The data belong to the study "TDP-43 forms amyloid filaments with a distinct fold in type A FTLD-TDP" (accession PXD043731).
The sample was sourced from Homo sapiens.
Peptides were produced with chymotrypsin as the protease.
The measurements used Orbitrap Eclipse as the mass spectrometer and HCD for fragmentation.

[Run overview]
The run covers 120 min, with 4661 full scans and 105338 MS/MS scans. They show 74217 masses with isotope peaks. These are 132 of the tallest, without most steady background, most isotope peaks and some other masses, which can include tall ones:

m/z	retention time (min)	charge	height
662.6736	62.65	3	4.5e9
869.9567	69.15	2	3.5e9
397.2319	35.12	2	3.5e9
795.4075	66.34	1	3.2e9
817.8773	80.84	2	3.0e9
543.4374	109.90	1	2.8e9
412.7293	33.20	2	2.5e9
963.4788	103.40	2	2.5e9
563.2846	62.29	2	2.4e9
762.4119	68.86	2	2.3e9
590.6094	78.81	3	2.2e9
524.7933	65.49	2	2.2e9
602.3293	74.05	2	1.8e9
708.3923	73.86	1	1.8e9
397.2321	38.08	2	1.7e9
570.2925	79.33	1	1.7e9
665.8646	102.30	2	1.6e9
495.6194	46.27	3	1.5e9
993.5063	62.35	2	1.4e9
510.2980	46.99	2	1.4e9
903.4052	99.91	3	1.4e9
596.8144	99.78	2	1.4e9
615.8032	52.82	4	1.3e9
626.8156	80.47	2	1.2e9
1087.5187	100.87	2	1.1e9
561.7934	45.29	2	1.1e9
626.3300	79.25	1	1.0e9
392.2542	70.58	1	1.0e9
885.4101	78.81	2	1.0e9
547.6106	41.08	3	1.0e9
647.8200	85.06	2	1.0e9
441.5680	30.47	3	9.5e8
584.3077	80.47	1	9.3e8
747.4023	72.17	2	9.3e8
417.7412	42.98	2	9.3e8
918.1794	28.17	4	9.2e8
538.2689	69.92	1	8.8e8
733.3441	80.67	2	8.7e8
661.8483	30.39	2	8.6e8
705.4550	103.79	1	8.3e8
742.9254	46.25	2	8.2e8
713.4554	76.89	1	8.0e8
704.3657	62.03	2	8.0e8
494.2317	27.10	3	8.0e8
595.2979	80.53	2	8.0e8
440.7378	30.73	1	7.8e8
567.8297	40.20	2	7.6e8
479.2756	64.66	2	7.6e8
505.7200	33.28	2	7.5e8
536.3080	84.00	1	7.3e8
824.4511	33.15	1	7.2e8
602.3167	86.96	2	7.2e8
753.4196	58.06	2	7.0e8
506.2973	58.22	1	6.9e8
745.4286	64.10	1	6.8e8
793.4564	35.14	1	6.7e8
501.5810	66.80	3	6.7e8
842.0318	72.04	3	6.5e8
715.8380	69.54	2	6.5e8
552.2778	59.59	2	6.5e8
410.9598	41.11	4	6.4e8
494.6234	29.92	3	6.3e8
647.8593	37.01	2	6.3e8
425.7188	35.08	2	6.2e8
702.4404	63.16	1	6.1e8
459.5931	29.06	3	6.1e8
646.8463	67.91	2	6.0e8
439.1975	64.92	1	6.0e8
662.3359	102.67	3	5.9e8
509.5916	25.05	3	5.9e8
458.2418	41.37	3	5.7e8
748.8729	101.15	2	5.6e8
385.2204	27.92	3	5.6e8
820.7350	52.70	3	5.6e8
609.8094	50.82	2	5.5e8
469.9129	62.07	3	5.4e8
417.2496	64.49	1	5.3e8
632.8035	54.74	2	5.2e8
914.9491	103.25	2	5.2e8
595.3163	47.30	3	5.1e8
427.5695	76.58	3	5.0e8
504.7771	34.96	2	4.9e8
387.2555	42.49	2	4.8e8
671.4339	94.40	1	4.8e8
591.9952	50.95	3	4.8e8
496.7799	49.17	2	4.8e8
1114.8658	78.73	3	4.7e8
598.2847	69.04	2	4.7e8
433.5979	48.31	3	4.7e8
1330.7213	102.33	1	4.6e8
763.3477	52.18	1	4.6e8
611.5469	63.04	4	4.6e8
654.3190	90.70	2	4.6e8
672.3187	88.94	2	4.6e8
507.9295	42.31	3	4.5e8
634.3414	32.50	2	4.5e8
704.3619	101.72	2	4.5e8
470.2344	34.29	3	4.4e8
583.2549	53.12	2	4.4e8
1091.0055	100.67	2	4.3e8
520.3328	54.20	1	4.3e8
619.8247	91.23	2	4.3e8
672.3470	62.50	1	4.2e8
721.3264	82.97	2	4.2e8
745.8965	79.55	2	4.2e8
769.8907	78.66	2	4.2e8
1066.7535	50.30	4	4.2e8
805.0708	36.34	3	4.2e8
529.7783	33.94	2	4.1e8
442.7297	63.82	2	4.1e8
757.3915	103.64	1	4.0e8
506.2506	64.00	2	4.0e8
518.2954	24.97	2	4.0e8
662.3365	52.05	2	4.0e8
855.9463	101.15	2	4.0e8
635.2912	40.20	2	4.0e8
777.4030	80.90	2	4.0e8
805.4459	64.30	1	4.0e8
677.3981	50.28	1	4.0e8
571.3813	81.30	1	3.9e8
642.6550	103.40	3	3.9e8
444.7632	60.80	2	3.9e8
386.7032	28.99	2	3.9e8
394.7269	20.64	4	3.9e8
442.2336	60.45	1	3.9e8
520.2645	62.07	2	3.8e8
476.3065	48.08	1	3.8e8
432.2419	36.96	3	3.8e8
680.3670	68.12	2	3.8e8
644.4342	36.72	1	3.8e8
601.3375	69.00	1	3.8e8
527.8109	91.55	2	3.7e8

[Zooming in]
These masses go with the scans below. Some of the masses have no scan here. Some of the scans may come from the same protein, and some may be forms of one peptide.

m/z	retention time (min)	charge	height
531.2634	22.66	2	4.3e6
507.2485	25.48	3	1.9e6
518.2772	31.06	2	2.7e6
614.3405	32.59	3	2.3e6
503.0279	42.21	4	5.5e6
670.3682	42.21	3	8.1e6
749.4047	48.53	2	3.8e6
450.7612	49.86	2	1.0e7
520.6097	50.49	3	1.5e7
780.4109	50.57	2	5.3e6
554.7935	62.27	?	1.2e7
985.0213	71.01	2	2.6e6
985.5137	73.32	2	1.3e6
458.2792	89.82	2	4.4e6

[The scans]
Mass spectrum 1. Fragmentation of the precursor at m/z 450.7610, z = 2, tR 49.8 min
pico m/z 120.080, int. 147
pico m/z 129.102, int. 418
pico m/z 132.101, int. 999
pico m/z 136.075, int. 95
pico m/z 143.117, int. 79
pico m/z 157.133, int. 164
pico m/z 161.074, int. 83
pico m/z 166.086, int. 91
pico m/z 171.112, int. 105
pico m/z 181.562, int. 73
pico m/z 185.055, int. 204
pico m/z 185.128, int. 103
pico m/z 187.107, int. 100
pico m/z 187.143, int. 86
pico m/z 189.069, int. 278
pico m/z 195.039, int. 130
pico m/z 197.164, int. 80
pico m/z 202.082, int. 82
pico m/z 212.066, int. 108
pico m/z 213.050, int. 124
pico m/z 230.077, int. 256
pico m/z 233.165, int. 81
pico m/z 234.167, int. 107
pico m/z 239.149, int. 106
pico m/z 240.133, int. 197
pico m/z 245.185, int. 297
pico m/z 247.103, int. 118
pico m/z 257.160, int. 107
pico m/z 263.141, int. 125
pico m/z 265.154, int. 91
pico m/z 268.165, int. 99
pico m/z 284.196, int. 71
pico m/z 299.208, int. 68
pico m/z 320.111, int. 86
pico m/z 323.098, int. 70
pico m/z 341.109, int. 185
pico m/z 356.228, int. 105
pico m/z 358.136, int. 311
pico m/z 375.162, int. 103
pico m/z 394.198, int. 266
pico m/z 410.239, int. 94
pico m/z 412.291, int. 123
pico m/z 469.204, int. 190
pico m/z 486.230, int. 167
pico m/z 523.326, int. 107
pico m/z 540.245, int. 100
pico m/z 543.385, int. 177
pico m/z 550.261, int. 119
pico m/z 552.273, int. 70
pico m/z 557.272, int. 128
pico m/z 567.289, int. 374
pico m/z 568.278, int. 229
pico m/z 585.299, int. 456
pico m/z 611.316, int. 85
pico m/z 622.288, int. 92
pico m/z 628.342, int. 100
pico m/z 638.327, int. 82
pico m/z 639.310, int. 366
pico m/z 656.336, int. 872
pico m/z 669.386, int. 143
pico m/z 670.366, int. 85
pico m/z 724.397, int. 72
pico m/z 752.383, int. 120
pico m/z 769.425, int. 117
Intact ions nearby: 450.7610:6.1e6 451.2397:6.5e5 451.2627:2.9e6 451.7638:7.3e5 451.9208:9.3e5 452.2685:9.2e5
Annotation: y_1 = 132.101, b_6 = 656.336, b_5 = 585.299, b_5-H2O = 567.289, b_6-NH3 = 639.310, b_3 = 358.136, y_2 = 245.185, b_2 = 230.077, b_4-NH3 = 469.204, b_3-NH3 = 341.109, y_5 = 543.385, b_4 = 486.230, int AL-CO = 157.133, b_2-NH3 = 213.050, int KVAL = 412.291, b_7 = 769.425, b_2-H2O = 212.066, int QK = 257.160, int VA = 171.112, int QKV = 356.228, int AL = 185.128, a_6 = 628.342, a_2 = 202.082, b_6-H2O = 638.327, int VA-CO = 143.117, int VAL = 284.196, int KVA = 299.208
Best hit: DNQKVALL, 0.99
From: Ankyrin-2 (ANK2, Q01484) (or a close relative)

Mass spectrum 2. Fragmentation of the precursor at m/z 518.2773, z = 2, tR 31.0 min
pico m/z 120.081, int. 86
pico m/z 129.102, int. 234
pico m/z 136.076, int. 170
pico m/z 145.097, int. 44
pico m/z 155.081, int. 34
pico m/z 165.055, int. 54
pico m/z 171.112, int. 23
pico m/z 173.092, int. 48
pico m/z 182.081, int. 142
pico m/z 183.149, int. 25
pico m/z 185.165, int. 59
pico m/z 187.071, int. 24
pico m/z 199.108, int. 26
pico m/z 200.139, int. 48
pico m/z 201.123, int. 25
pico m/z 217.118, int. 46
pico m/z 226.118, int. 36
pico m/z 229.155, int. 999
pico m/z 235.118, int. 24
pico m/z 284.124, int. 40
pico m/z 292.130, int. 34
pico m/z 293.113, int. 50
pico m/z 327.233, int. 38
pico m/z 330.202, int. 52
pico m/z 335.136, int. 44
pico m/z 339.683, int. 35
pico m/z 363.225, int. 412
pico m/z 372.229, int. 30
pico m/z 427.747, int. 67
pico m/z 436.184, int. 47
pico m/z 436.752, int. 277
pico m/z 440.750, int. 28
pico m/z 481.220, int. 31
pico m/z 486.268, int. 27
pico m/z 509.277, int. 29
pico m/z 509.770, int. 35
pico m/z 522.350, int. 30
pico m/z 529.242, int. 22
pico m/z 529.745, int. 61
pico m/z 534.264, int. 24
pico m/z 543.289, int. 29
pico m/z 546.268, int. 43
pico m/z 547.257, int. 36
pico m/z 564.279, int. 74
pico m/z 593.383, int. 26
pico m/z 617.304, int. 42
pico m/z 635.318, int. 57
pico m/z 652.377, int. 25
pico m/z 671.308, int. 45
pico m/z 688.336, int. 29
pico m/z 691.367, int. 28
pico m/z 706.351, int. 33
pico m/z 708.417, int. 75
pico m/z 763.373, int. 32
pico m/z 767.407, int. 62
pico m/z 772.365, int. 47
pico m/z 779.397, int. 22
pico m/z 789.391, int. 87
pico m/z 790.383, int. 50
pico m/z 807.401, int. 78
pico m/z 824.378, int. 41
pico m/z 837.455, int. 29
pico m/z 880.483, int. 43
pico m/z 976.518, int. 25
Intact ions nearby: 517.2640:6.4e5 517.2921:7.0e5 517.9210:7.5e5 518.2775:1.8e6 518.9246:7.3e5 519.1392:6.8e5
Annotation: y_2 = 229.155, imm. Y = 136.076, b_8-H2O = 789.391, b_8 = 807.401, y_3 = 330.202, b_2 = 173.092, int NGYT = 436.184, a_2 = 145.097, int NGY = 335.136, b_3-H2O = 226.118, b_2-H2O = 155.081, b_7 = 706.351, b_6 = 543.289, b_7-H2O = 688.336, precursor-H2O²⁺ = 509.277, b_5 = 486.268
Best hit: ATAKNGYTPL, 0.98
From: Ankyrin-2 (ANK2, Q01484)

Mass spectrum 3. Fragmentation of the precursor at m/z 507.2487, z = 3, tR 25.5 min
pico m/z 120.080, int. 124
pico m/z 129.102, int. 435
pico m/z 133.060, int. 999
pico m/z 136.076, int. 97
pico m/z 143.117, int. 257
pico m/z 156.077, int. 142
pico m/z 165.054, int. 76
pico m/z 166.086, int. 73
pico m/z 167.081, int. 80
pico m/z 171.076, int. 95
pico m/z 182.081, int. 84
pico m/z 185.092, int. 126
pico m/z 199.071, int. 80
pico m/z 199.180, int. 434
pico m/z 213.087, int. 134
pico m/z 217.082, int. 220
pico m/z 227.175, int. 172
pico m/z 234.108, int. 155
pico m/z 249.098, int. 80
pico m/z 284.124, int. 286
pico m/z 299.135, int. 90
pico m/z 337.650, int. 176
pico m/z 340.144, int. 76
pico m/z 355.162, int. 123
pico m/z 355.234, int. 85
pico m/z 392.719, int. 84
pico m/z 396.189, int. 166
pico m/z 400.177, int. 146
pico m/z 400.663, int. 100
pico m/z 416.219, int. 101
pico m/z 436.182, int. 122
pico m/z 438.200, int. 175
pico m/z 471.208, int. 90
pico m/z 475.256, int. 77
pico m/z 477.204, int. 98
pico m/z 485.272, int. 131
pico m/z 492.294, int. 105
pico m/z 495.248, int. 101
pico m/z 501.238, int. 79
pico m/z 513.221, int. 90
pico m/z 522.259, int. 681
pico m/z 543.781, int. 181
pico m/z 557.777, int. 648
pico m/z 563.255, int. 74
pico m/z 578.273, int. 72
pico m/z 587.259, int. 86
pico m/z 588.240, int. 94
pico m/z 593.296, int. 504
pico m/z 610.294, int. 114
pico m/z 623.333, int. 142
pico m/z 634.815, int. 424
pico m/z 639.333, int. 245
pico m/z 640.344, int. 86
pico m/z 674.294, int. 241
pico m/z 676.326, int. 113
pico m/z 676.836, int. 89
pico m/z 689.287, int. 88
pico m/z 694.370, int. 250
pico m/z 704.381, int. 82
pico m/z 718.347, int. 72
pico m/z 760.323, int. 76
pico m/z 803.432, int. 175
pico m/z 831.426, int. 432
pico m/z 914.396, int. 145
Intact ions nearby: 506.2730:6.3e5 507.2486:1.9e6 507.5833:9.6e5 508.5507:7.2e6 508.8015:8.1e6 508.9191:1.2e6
Annotation: y_1 = 133.060, b_9²⁺ = 522.259, b_10²⁺ = 557.777, b_11²⁺ = 593.296, a_2 = 199.180, b_7 = 831.426, b_12-H2O²⁺ = 634.815, int PDA = 284.124, b_6 = 694.370, y_2-NH3 = 217.082, a_7 = 803.432, b_2 = 227.175, y_2 = 234.108, b_5 = 623.333, int PD = 213.087, int PD-CO = 185.092, int PDAA = 355.162, b_4 = 492.294, b_7²⁺ = 416.219, int HMAH = 477.204, b_3 = 355.234, int HMA = 340.144
Best hit: LLQHMAHPDAATTN, 0.99
From: Ankyrin-2 (ANK2, Q01484)

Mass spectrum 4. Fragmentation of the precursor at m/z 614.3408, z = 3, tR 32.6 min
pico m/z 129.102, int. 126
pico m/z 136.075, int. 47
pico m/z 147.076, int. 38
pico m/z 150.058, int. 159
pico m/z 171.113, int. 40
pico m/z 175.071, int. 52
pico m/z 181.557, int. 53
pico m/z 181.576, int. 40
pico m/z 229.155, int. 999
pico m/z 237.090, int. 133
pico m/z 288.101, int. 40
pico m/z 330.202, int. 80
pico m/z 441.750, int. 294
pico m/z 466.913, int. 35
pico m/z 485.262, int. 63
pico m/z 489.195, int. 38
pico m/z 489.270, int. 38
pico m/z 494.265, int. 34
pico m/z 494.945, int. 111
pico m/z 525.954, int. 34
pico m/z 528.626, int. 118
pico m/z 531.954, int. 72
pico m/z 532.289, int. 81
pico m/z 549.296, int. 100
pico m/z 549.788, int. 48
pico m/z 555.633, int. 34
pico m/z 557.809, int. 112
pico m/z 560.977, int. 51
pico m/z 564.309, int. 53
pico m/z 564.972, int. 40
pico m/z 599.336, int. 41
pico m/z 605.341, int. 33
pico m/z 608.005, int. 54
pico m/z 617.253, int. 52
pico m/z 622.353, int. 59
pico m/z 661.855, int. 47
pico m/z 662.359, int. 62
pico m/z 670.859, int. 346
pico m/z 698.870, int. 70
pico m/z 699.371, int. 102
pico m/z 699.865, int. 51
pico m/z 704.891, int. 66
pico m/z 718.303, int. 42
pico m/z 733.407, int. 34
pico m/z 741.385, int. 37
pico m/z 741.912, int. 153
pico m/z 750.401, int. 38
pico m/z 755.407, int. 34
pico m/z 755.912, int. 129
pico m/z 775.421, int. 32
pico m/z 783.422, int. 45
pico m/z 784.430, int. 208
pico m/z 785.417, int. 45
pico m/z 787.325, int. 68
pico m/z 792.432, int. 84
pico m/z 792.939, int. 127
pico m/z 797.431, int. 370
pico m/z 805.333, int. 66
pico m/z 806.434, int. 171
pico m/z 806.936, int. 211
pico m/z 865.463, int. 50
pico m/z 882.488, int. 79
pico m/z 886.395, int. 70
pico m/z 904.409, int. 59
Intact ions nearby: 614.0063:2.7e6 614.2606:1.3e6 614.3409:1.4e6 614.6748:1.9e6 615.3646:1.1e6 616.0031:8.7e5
Annotation: y_2 = 229.155, b_16-H2O²⁺ = 797.431, b_13²⁺ = 670.859, b_8²⁺ = 441.750, b_16²⁺ M+1 = 806.936, y_8-NH3 M+1 = 784.430, b_16²⁺ = 806.434, b_15²⁺ = 755.912, b_14²⁺ = 699.371, b_11²⁺ = 549.296, y_3 = 330.202, b_8 = 882.488, b_9²⁺ = 485.262, b_13-H2O²⁺ M+1 = 662.359, precursor-H2O³⁺ = 608.005, b_8-NH3 = 865.463, b_13-H2O²⁺ = 661.855, y_8-NH3 = 783.422, int GL = 171.113
Best hit: LQRRAAADSAGKN(+0.98)GLTPL at M+1, 0.90
From: Ankyrin-2 (ANK2, Q01484)

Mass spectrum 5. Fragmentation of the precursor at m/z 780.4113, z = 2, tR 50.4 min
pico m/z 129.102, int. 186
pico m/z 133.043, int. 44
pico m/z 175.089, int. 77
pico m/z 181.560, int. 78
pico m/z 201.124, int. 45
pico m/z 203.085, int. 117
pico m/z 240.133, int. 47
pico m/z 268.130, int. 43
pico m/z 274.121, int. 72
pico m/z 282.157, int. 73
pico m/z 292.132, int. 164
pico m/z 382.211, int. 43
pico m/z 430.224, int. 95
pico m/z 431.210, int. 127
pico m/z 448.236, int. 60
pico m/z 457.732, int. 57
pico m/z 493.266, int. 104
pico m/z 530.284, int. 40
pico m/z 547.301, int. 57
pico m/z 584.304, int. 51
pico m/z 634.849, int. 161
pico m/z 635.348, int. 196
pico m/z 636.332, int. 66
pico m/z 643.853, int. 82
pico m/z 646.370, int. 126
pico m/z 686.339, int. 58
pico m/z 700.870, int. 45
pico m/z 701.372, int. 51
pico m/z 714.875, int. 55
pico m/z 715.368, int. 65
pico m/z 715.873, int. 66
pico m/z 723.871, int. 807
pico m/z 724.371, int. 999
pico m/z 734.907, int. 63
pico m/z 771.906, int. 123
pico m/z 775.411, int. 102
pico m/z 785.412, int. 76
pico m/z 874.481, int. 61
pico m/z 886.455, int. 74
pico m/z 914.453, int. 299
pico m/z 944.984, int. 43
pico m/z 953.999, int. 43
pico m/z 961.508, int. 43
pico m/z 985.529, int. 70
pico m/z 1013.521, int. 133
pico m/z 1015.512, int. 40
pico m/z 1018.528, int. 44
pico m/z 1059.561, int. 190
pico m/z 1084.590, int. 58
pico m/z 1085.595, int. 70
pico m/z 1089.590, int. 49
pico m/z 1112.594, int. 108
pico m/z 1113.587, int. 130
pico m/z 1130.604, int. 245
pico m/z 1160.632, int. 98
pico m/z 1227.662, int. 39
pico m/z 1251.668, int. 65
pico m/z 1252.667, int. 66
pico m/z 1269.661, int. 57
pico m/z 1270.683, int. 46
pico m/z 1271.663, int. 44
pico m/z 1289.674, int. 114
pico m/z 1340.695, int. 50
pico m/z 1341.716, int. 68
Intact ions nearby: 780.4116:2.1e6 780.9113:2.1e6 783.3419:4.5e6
Annotation: b_9 = 914.453, y_10 = 1130.604, b_12²⁺ M+1 = 635.348, y_9 = 1059.561, y_2 = 292.132, b_12²⁺ = 634.849, b_10 = 1013.521, y_3-NH3 = 431.210, y_5 = 646.370, b_2 = 203.085, b_11 = 1112.594, y_8-NH3²⁺ = 493.266, y_6 = 775.411, b_4 = 430.224, y_11²⁺ = 643.853, a_2 = 175.089, b_8 = 785.412, a_9 = 886.455, b_3 = 274.121, a_10 = 985.529, a_11 M+1 = 1085.595, b_12-NH3 M+1 = 1252.667, b_12-NH3 = 1251.668, y_7 = 874.481, y_3 = 448.236, b_7 = 686.339, a_11 = 1084.590, b_9²⁺ = 457.732, y_11-NH3 = 1269.661, y_4 = 547.301, imm. C(cam) = 133.043, y_9²⁺ = 530.284
Best hit: MAARAGQVEVVRC(+57.02)L, 0.99
From: Ankyrin-2 (ANK2, Q01484)

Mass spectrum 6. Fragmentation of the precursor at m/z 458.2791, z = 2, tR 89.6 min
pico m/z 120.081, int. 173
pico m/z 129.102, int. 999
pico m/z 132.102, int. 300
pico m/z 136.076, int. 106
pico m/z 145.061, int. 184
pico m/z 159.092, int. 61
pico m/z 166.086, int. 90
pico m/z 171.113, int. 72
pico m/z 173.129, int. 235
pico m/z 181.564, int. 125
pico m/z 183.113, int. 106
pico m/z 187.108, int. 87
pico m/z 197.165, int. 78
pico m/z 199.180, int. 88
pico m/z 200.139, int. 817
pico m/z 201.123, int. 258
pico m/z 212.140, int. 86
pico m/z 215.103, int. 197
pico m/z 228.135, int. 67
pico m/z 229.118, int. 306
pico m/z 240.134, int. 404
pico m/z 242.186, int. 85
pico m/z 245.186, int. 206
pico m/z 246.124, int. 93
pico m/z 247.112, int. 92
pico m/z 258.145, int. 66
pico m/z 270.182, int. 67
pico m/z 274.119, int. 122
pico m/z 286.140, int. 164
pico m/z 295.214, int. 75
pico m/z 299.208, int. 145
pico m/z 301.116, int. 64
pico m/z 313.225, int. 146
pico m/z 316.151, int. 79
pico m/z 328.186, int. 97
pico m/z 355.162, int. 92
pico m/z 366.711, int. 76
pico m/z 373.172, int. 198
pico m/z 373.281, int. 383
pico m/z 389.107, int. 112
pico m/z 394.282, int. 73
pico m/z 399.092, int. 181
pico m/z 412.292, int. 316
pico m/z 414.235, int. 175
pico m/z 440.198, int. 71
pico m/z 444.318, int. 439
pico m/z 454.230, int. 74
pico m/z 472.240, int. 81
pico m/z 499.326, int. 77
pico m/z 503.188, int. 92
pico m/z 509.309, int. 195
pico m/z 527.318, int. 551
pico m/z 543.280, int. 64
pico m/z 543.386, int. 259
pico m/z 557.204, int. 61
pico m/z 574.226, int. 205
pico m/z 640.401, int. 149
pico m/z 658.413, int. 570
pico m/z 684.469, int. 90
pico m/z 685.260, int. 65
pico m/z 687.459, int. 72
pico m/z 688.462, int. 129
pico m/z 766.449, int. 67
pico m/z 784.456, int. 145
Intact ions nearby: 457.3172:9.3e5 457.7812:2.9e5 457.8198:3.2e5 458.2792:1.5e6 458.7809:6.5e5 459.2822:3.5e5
Annotation: y_6 = 658.413, y_4 = 444.318, b_3-H2O = 240.134, y_3 = 373.281, int VAKL = 412.292, y_1 = 132.102, y_5 = 543.386, y_2 = 245.186, b_4 = 373.172, b_2 = 145.061, int DVAK = 414.235, int DVA = 286.140, y_6-H2O = 640.401, int AKL = 313.225, int VAK = 299.208, b_8 = 784.456, int LDV = 328.186, b_4-H2O = 355.162, b_5 = 472.240, int SLD = 316.151, b_5-H2O = 454.230, b_8-H2O = 766.449, b_3 = 258.145, b_6 = 543.280
Best hit: GSLDVAKLL, 0.99
From: Ankyrin-2 (ANK2, Q01484)

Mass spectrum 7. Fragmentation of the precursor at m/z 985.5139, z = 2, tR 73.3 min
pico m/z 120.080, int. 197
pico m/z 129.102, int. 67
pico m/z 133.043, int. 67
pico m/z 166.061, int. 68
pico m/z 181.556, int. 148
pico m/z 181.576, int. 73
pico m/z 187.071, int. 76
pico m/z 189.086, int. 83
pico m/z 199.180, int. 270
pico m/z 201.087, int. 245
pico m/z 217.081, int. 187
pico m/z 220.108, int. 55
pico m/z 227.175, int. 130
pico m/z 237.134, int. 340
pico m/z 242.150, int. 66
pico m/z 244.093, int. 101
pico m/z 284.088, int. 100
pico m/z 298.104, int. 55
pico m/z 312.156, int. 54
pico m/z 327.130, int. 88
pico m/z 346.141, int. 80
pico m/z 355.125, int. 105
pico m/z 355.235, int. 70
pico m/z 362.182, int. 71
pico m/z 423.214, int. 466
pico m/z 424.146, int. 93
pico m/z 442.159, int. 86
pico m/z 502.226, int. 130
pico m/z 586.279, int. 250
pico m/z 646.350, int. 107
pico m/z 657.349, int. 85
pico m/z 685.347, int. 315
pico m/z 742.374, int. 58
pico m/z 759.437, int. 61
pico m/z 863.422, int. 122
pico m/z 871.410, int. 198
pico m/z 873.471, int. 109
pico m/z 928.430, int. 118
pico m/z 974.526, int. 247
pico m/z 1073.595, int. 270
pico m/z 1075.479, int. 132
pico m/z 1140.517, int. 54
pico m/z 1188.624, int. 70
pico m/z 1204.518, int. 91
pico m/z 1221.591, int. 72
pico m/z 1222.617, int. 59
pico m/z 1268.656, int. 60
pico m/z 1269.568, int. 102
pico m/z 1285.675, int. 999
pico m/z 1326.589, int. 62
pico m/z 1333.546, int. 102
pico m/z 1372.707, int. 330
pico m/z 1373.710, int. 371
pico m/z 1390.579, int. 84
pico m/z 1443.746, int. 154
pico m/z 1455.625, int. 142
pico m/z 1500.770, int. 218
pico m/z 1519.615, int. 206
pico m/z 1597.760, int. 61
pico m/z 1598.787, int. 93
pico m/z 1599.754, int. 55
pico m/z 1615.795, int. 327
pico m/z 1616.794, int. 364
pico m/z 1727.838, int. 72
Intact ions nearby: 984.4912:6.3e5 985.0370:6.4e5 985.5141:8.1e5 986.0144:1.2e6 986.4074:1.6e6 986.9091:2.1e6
Annotation: y_12 = 1285.675, y_13 M+1 = 1373.710, y_16 M+1 = 1616.794, y_13 = 1372.707, y_16 = 1615.795, b_7 = 685.347, y_10 = 1073.595, a_2 = 199.180, y_9 = 974.526, y_15 = 1500.770, y_14 = 1443.746, b_2 = 227.175, y_17-H2O²⁺ = 863.422, y_8 = 873.471, y_6 = 646.350, int QN(+0.98) = 244.093, int GE = 187.071, b_3 = 355.235, y_11 = 1188.624, int LQ = 242.150, y_7 = 759.437, y_12-NH3 = 1268.656, y_15-NH3²⁺ = 742.374, int PDV = 312.156
Best hit: LLQN(+0.98)GASPDVTNIRGETAL, 0.90
From: Ankyrin-2 (ANK2, Q01484)

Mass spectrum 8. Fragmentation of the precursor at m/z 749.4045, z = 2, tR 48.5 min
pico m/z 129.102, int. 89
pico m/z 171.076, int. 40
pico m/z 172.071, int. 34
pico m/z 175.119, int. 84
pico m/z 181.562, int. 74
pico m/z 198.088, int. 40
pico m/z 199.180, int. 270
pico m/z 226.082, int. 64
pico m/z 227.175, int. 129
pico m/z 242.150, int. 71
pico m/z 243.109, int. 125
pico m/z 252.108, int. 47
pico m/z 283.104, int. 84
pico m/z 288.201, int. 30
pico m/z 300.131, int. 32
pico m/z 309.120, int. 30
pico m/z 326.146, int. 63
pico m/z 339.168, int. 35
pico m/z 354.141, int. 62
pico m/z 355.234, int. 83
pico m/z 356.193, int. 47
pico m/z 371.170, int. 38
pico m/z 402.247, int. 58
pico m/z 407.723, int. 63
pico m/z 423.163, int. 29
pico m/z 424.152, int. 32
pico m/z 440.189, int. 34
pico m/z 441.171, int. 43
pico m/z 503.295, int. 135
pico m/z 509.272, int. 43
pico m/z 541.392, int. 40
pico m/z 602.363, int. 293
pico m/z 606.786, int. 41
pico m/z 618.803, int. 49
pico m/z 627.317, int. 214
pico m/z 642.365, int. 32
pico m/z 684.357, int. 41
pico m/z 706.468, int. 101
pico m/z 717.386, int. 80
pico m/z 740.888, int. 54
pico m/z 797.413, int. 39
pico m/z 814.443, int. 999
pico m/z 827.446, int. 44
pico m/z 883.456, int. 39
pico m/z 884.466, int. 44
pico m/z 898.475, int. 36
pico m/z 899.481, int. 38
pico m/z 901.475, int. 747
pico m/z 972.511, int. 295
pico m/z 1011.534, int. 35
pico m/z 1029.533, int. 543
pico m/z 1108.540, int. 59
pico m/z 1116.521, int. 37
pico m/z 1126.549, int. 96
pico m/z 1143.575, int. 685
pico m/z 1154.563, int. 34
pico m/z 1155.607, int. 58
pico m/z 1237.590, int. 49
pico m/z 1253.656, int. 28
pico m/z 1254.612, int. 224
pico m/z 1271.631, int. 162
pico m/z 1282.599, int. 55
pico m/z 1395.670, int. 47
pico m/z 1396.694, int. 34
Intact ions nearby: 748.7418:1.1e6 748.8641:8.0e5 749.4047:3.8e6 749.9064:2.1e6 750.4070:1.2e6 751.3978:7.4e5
Compared with scan 7, this peptide measures about 472.22 Da lighter. Recurring here: that scan's b_2 and b_3. Shifted by that mass: that scan's y_16 to 1143.575 (y_11 here).
Annotation: y_7 = 814.443, y_8 = 901.475, y_11 = 1143.575, y_10 = 1029.533, y_9 = 972.511, y_5 = 602.363, a_2 = 199.180, y_12-NH3 = 1254.612, y_12-H2O²⁺ = 627.317, y_12 = 1271.631, y_4 = 503.295, b_2 = 227.175, int QN = 243.109, y_11-NH3 = 1126.549, y_1 = 175.119, b_3 = 355.234, y_6 = 717.386, int LQ = 242.150, y_7²⁺ = 407.723, y_3 = 402.247, precursor-NH3²⁺ = 740.888, int LQN = 356.193, y_8-H2O M+1 = 884.466, b_5-NH3 = 509.272, y_8-H2O = 883.456, y_7-NH3 = 797.413, int QNGA = 371.170, int NG = 172.071, int QNG = 300.131, y_2 = 288.201
Best hit: LLQNGASPDVTNIR, 0.99
From: Ankyrin-2 (ANK2, Q01484)

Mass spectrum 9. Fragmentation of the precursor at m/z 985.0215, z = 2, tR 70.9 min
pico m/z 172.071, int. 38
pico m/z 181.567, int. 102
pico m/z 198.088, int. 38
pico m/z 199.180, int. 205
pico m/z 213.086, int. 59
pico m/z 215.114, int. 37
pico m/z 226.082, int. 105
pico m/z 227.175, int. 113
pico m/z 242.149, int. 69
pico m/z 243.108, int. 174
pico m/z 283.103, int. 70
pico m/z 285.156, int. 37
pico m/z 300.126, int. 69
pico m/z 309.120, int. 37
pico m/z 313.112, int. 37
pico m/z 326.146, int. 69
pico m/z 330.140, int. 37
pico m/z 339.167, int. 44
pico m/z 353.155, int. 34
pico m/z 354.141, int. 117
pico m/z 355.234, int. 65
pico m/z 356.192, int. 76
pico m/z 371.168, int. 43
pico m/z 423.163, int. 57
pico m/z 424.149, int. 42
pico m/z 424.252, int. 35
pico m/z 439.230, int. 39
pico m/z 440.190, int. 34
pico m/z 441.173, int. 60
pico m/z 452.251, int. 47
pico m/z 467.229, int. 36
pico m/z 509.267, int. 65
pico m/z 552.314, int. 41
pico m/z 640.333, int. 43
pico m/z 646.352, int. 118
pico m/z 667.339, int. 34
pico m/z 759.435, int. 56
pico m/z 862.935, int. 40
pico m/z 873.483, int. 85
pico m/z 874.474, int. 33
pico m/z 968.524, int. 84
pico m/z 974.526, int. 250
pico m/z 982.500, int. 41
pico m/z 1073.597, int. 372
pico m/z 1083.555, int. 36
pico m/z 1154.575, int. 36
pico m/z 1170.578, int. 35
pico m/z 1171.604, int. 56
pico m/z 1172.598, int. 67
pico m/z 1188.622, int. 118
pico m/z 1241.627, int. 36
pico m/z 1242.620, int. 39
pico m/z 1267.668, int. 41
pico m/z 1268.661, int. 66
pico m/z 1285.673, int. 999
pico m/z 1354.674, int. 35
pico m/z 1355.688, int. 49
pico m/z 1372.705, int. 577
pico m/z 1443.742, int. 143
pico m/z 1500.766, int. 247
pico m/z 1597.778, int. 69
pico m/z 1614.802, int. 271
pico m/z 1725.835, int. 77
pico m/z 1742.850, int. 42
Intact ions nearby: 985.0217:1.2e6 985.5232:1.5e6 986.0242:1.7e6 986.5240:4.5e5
Relative to scan 7, the neutral mass is about 0.98 Da lighter. The peaks in common include scan 7's y_8, y_9, y_10, y_11, y_12, y_13, y_14 and y_15. Shifted by that mass: that scan's y_16 to 1614.802.
Annotation: y_12 = 1285.673, y_13 = 1372.705, y_10 = 1073.597, y_16 = 1614.802, y_9 = 974.526, y_15 = 1500.766, a_2 = 199.180, int QN = 243.108, y_14 = 1443.742, y_11 = 1188.622, y_6 = 646.352, b_2 = 227.175, y_8 = 873.483, y_17-NH3 = 1725.835, int LQN = 356.192, int LQ = 242.149, y_16-NH3 = 1597.778, y_11-NH3 M+1 = 1172.598, b_5-NH3 = 509.267, b_3 = 355.234, int PD = 213.086, y_11-NH3 = 1171.604, y_7 = 759.435, y_13-NH3 = 1355.688, b_4-NH3 = 452.251, int PDVTNI = 640.333, int QNGA = 371.168, y_17 = 1742.850, y_12-H2O = 1267.668, y_17-H2O²⁺ = 862.935, int NG = 172.071, int QN-CO = 215.114, int NGAS = 330.140, b_7-NH3 = 667.339
Best hit: LLQNGASPDVTNIRGETAL, 0.99
From: Ankyrin-2 (ANK2, Q01484)

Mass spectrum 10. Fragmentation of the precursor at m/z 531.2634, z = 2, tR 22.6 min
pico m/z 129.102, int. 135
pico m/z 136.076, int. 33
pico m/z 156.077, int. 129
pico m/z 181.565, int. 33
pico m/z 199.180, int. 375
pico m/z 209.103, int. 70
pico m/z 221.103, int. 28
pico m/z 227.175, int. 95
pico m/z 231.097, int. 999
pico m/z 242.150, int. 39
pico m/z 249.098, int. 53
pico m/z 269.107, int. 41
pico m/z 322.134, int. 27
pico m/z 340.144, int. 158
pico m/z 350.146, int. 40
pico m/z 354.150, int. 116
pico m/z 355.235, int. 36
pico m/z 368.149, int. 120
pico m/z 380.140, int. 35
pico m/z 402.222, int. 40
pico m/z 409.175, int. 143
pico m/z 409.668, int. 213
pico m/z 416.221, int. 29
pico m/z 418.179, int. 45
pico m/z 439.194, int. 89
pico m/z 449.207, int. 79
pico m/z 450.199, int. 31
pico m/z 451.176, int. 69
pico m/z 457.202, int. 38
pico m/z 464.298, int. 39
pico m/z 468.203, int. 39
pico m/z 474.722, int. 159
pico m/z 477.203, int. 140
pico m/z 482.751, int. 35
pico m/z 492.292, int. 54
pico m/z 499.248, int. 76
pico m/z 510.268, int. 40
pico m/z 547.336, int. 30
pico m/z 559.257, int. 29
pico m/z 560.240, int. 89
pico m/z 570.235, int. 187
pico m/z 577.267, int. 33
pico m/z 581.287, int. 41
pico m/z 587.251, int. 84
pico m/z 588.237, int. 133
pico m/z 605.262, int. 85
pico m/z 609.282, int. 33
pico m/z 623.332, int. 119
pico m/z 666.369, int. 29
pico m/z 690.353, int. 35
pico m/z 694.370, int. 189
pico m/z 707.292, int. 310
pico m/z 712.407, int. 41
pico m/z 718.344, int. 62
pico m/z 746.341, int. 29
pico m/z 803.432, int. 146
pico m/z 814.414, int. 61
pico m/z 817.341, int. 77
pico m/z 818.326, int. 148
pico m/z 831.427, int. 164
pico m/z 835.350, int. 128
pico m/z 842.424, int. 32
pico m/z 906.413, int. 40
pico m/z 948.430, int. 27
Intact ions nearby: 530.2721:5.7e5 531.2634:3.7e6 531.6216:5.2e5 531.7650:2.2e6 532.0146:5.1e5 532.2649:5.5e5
Against scan 3, the neutral mass is about 458.21 Da lighter. Shared peaks include that scan's b_2, b_3, b_4, b_5, b_6, b_7 and b_7²⁺.
Annotation: y_2 = 231.097, a_2 = 199.180, y_6 = 707.292, y_7-NH3²⁺ = 409.668, b_6 = 694.370, y_5 = 570.235, b_7 = 831.427, y_8²⁺ = 474.722, int HMA = 340.144, y_7-NH3 = 818.326, a_7 = 803.432, y_7-H2O²⁺ = 409.175, int HMAH = 477.203, y_7 = 835.350, b_5 = 623.332, y_6²⁺ = 354.150, b_2 = 227.175, y_4 = 439.194, y_7-H2O = 817.341, int AH = 209.103, b_4 = 492.292, y_7²⁺ = 418.179, int HM = 269.107, y_3-H2O = 350.146, int QHMA = 468.203, int LQ = 242.150, a_4 = 464.298, b_3 = 355.235, b_7²⁺ = 416.221, y_8 = 948.430
Best hit: LLQHMAHPD, 0.99
From: Ankyrin-2 (ANK2, Q01484)

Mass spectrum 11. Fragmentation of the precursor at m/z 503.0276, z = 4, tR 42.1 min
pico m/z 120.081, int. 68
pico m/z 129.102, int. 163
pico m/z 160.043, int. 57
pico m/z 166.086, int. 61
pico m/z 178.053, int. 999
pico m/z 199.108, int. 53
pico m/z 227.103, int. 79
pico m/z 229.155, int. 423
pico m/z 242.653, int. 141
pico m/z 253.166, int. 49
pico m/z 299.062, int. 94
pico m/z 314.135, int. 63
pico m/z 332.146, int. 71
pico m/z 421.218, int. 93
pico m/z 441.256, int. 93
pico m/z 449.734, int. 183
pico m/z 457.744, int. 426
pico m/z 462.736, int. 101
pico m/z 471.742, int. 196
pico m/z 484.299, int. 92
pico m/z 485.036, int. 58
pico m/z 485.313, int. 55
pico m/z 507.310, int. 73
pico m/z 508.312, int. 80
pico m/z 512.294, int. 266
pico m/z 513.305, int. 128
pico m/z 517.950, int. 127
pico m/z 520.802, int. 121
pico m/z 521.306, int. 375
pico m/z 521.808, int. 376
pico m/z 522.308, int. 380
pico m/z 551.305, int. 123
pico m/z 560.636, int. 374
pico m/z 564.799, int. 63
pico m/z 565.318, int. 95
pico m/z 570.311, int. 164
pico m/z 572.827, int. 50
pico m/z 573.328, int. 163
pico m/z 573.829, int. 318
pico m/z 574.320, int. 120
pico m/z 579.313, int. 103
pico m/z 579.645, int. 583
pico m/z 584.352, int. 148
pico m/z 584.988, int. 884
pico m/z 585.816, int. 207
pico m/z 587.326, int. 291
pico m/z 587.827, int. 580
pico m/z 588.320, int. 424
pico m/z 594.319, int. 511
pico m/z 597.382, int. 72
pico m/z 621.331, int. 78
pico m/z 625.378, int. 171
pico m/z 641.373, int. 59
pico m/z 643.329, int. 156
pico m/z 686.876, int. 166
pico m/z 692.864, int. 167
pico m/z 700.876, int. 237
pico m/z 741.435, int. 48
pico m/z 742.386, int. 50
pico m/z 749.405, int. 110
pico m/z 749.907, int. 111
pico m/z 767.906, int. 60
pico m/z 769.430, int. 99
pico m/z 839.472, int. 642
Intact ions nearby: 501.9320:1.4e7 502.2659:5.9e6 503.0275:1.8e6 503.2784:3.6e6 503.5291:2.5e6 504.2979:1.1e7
Annotation: b_8 = 839.472, b_16³⁺ = 594.319, y_2 = 229.155, b_15³⁺ = 560.636, b_5 = 512.294, y_10²⁺ = 585.816, b_6 = 625.378, y_12²⁺ = 692.864, y_11²⁺ = 643.329, b_14³⁺ = 517.950, y_13²⁺ M+1 = 749.907, y_13²⁺ = 749.405, b_4 = 441.256, a_5 = 484.299, a_6 = 597.382, b_14-NH3²⁺ = 767.906, b_2-NH3 = 253.166
Best hit: LRNGALVDARAREEQTPL, 0.90
From: Ankyrin-2 (ANK2, Q01484)

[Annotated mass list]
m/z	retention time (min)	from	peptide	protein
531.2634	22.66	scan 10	LLQHMAHPD	ANK2
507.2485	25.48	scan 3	LLQHMAHPDAATTN	ANK2
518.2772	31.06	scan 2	ATAKNGYTPL	ANK2
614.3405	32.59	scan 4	LQRRAAADSAGKN(+0.98)GLTPL at M+1	ANK2
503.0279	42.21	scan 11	LRNGALVDARAREEQTPL	ANK2
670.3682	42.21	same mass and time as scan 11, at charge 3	LRNGALVDARAREEQTPL	ANK2
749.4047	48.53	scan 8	LLQNGASPDVTNIR	ANK2
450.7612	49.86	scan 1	DNQKVALL	ANK2 (or a close relative)
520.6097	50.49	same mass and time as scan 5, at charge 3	MAARAGQVEVVRC(+57.02)L	ANK2
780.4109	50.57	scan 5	MAARAGQVEVVRC(+57.02)L	ANK2
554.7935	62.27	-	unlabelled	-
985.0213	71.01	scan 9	LLQNGASPDVTNIRGETAL	ANK2
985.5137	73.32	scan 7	LLQN(+0.98)GASPDVTNIRGETAL	ANK2
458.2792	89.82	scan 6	GSLDVAKLL	ANK2

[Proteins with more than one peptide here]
- Scans 1, 2, 3, 4, 5, 6, 7, 8, 9, 10 and 11: 10 peptides of Ankyrin-2 (ANK2, Q01484). These scans cover residues 450-468, 470-501, 516-529, 574-600, 607-614 and 624-633 of its 3957 residues. 1 of the peptides could also come from a close relative.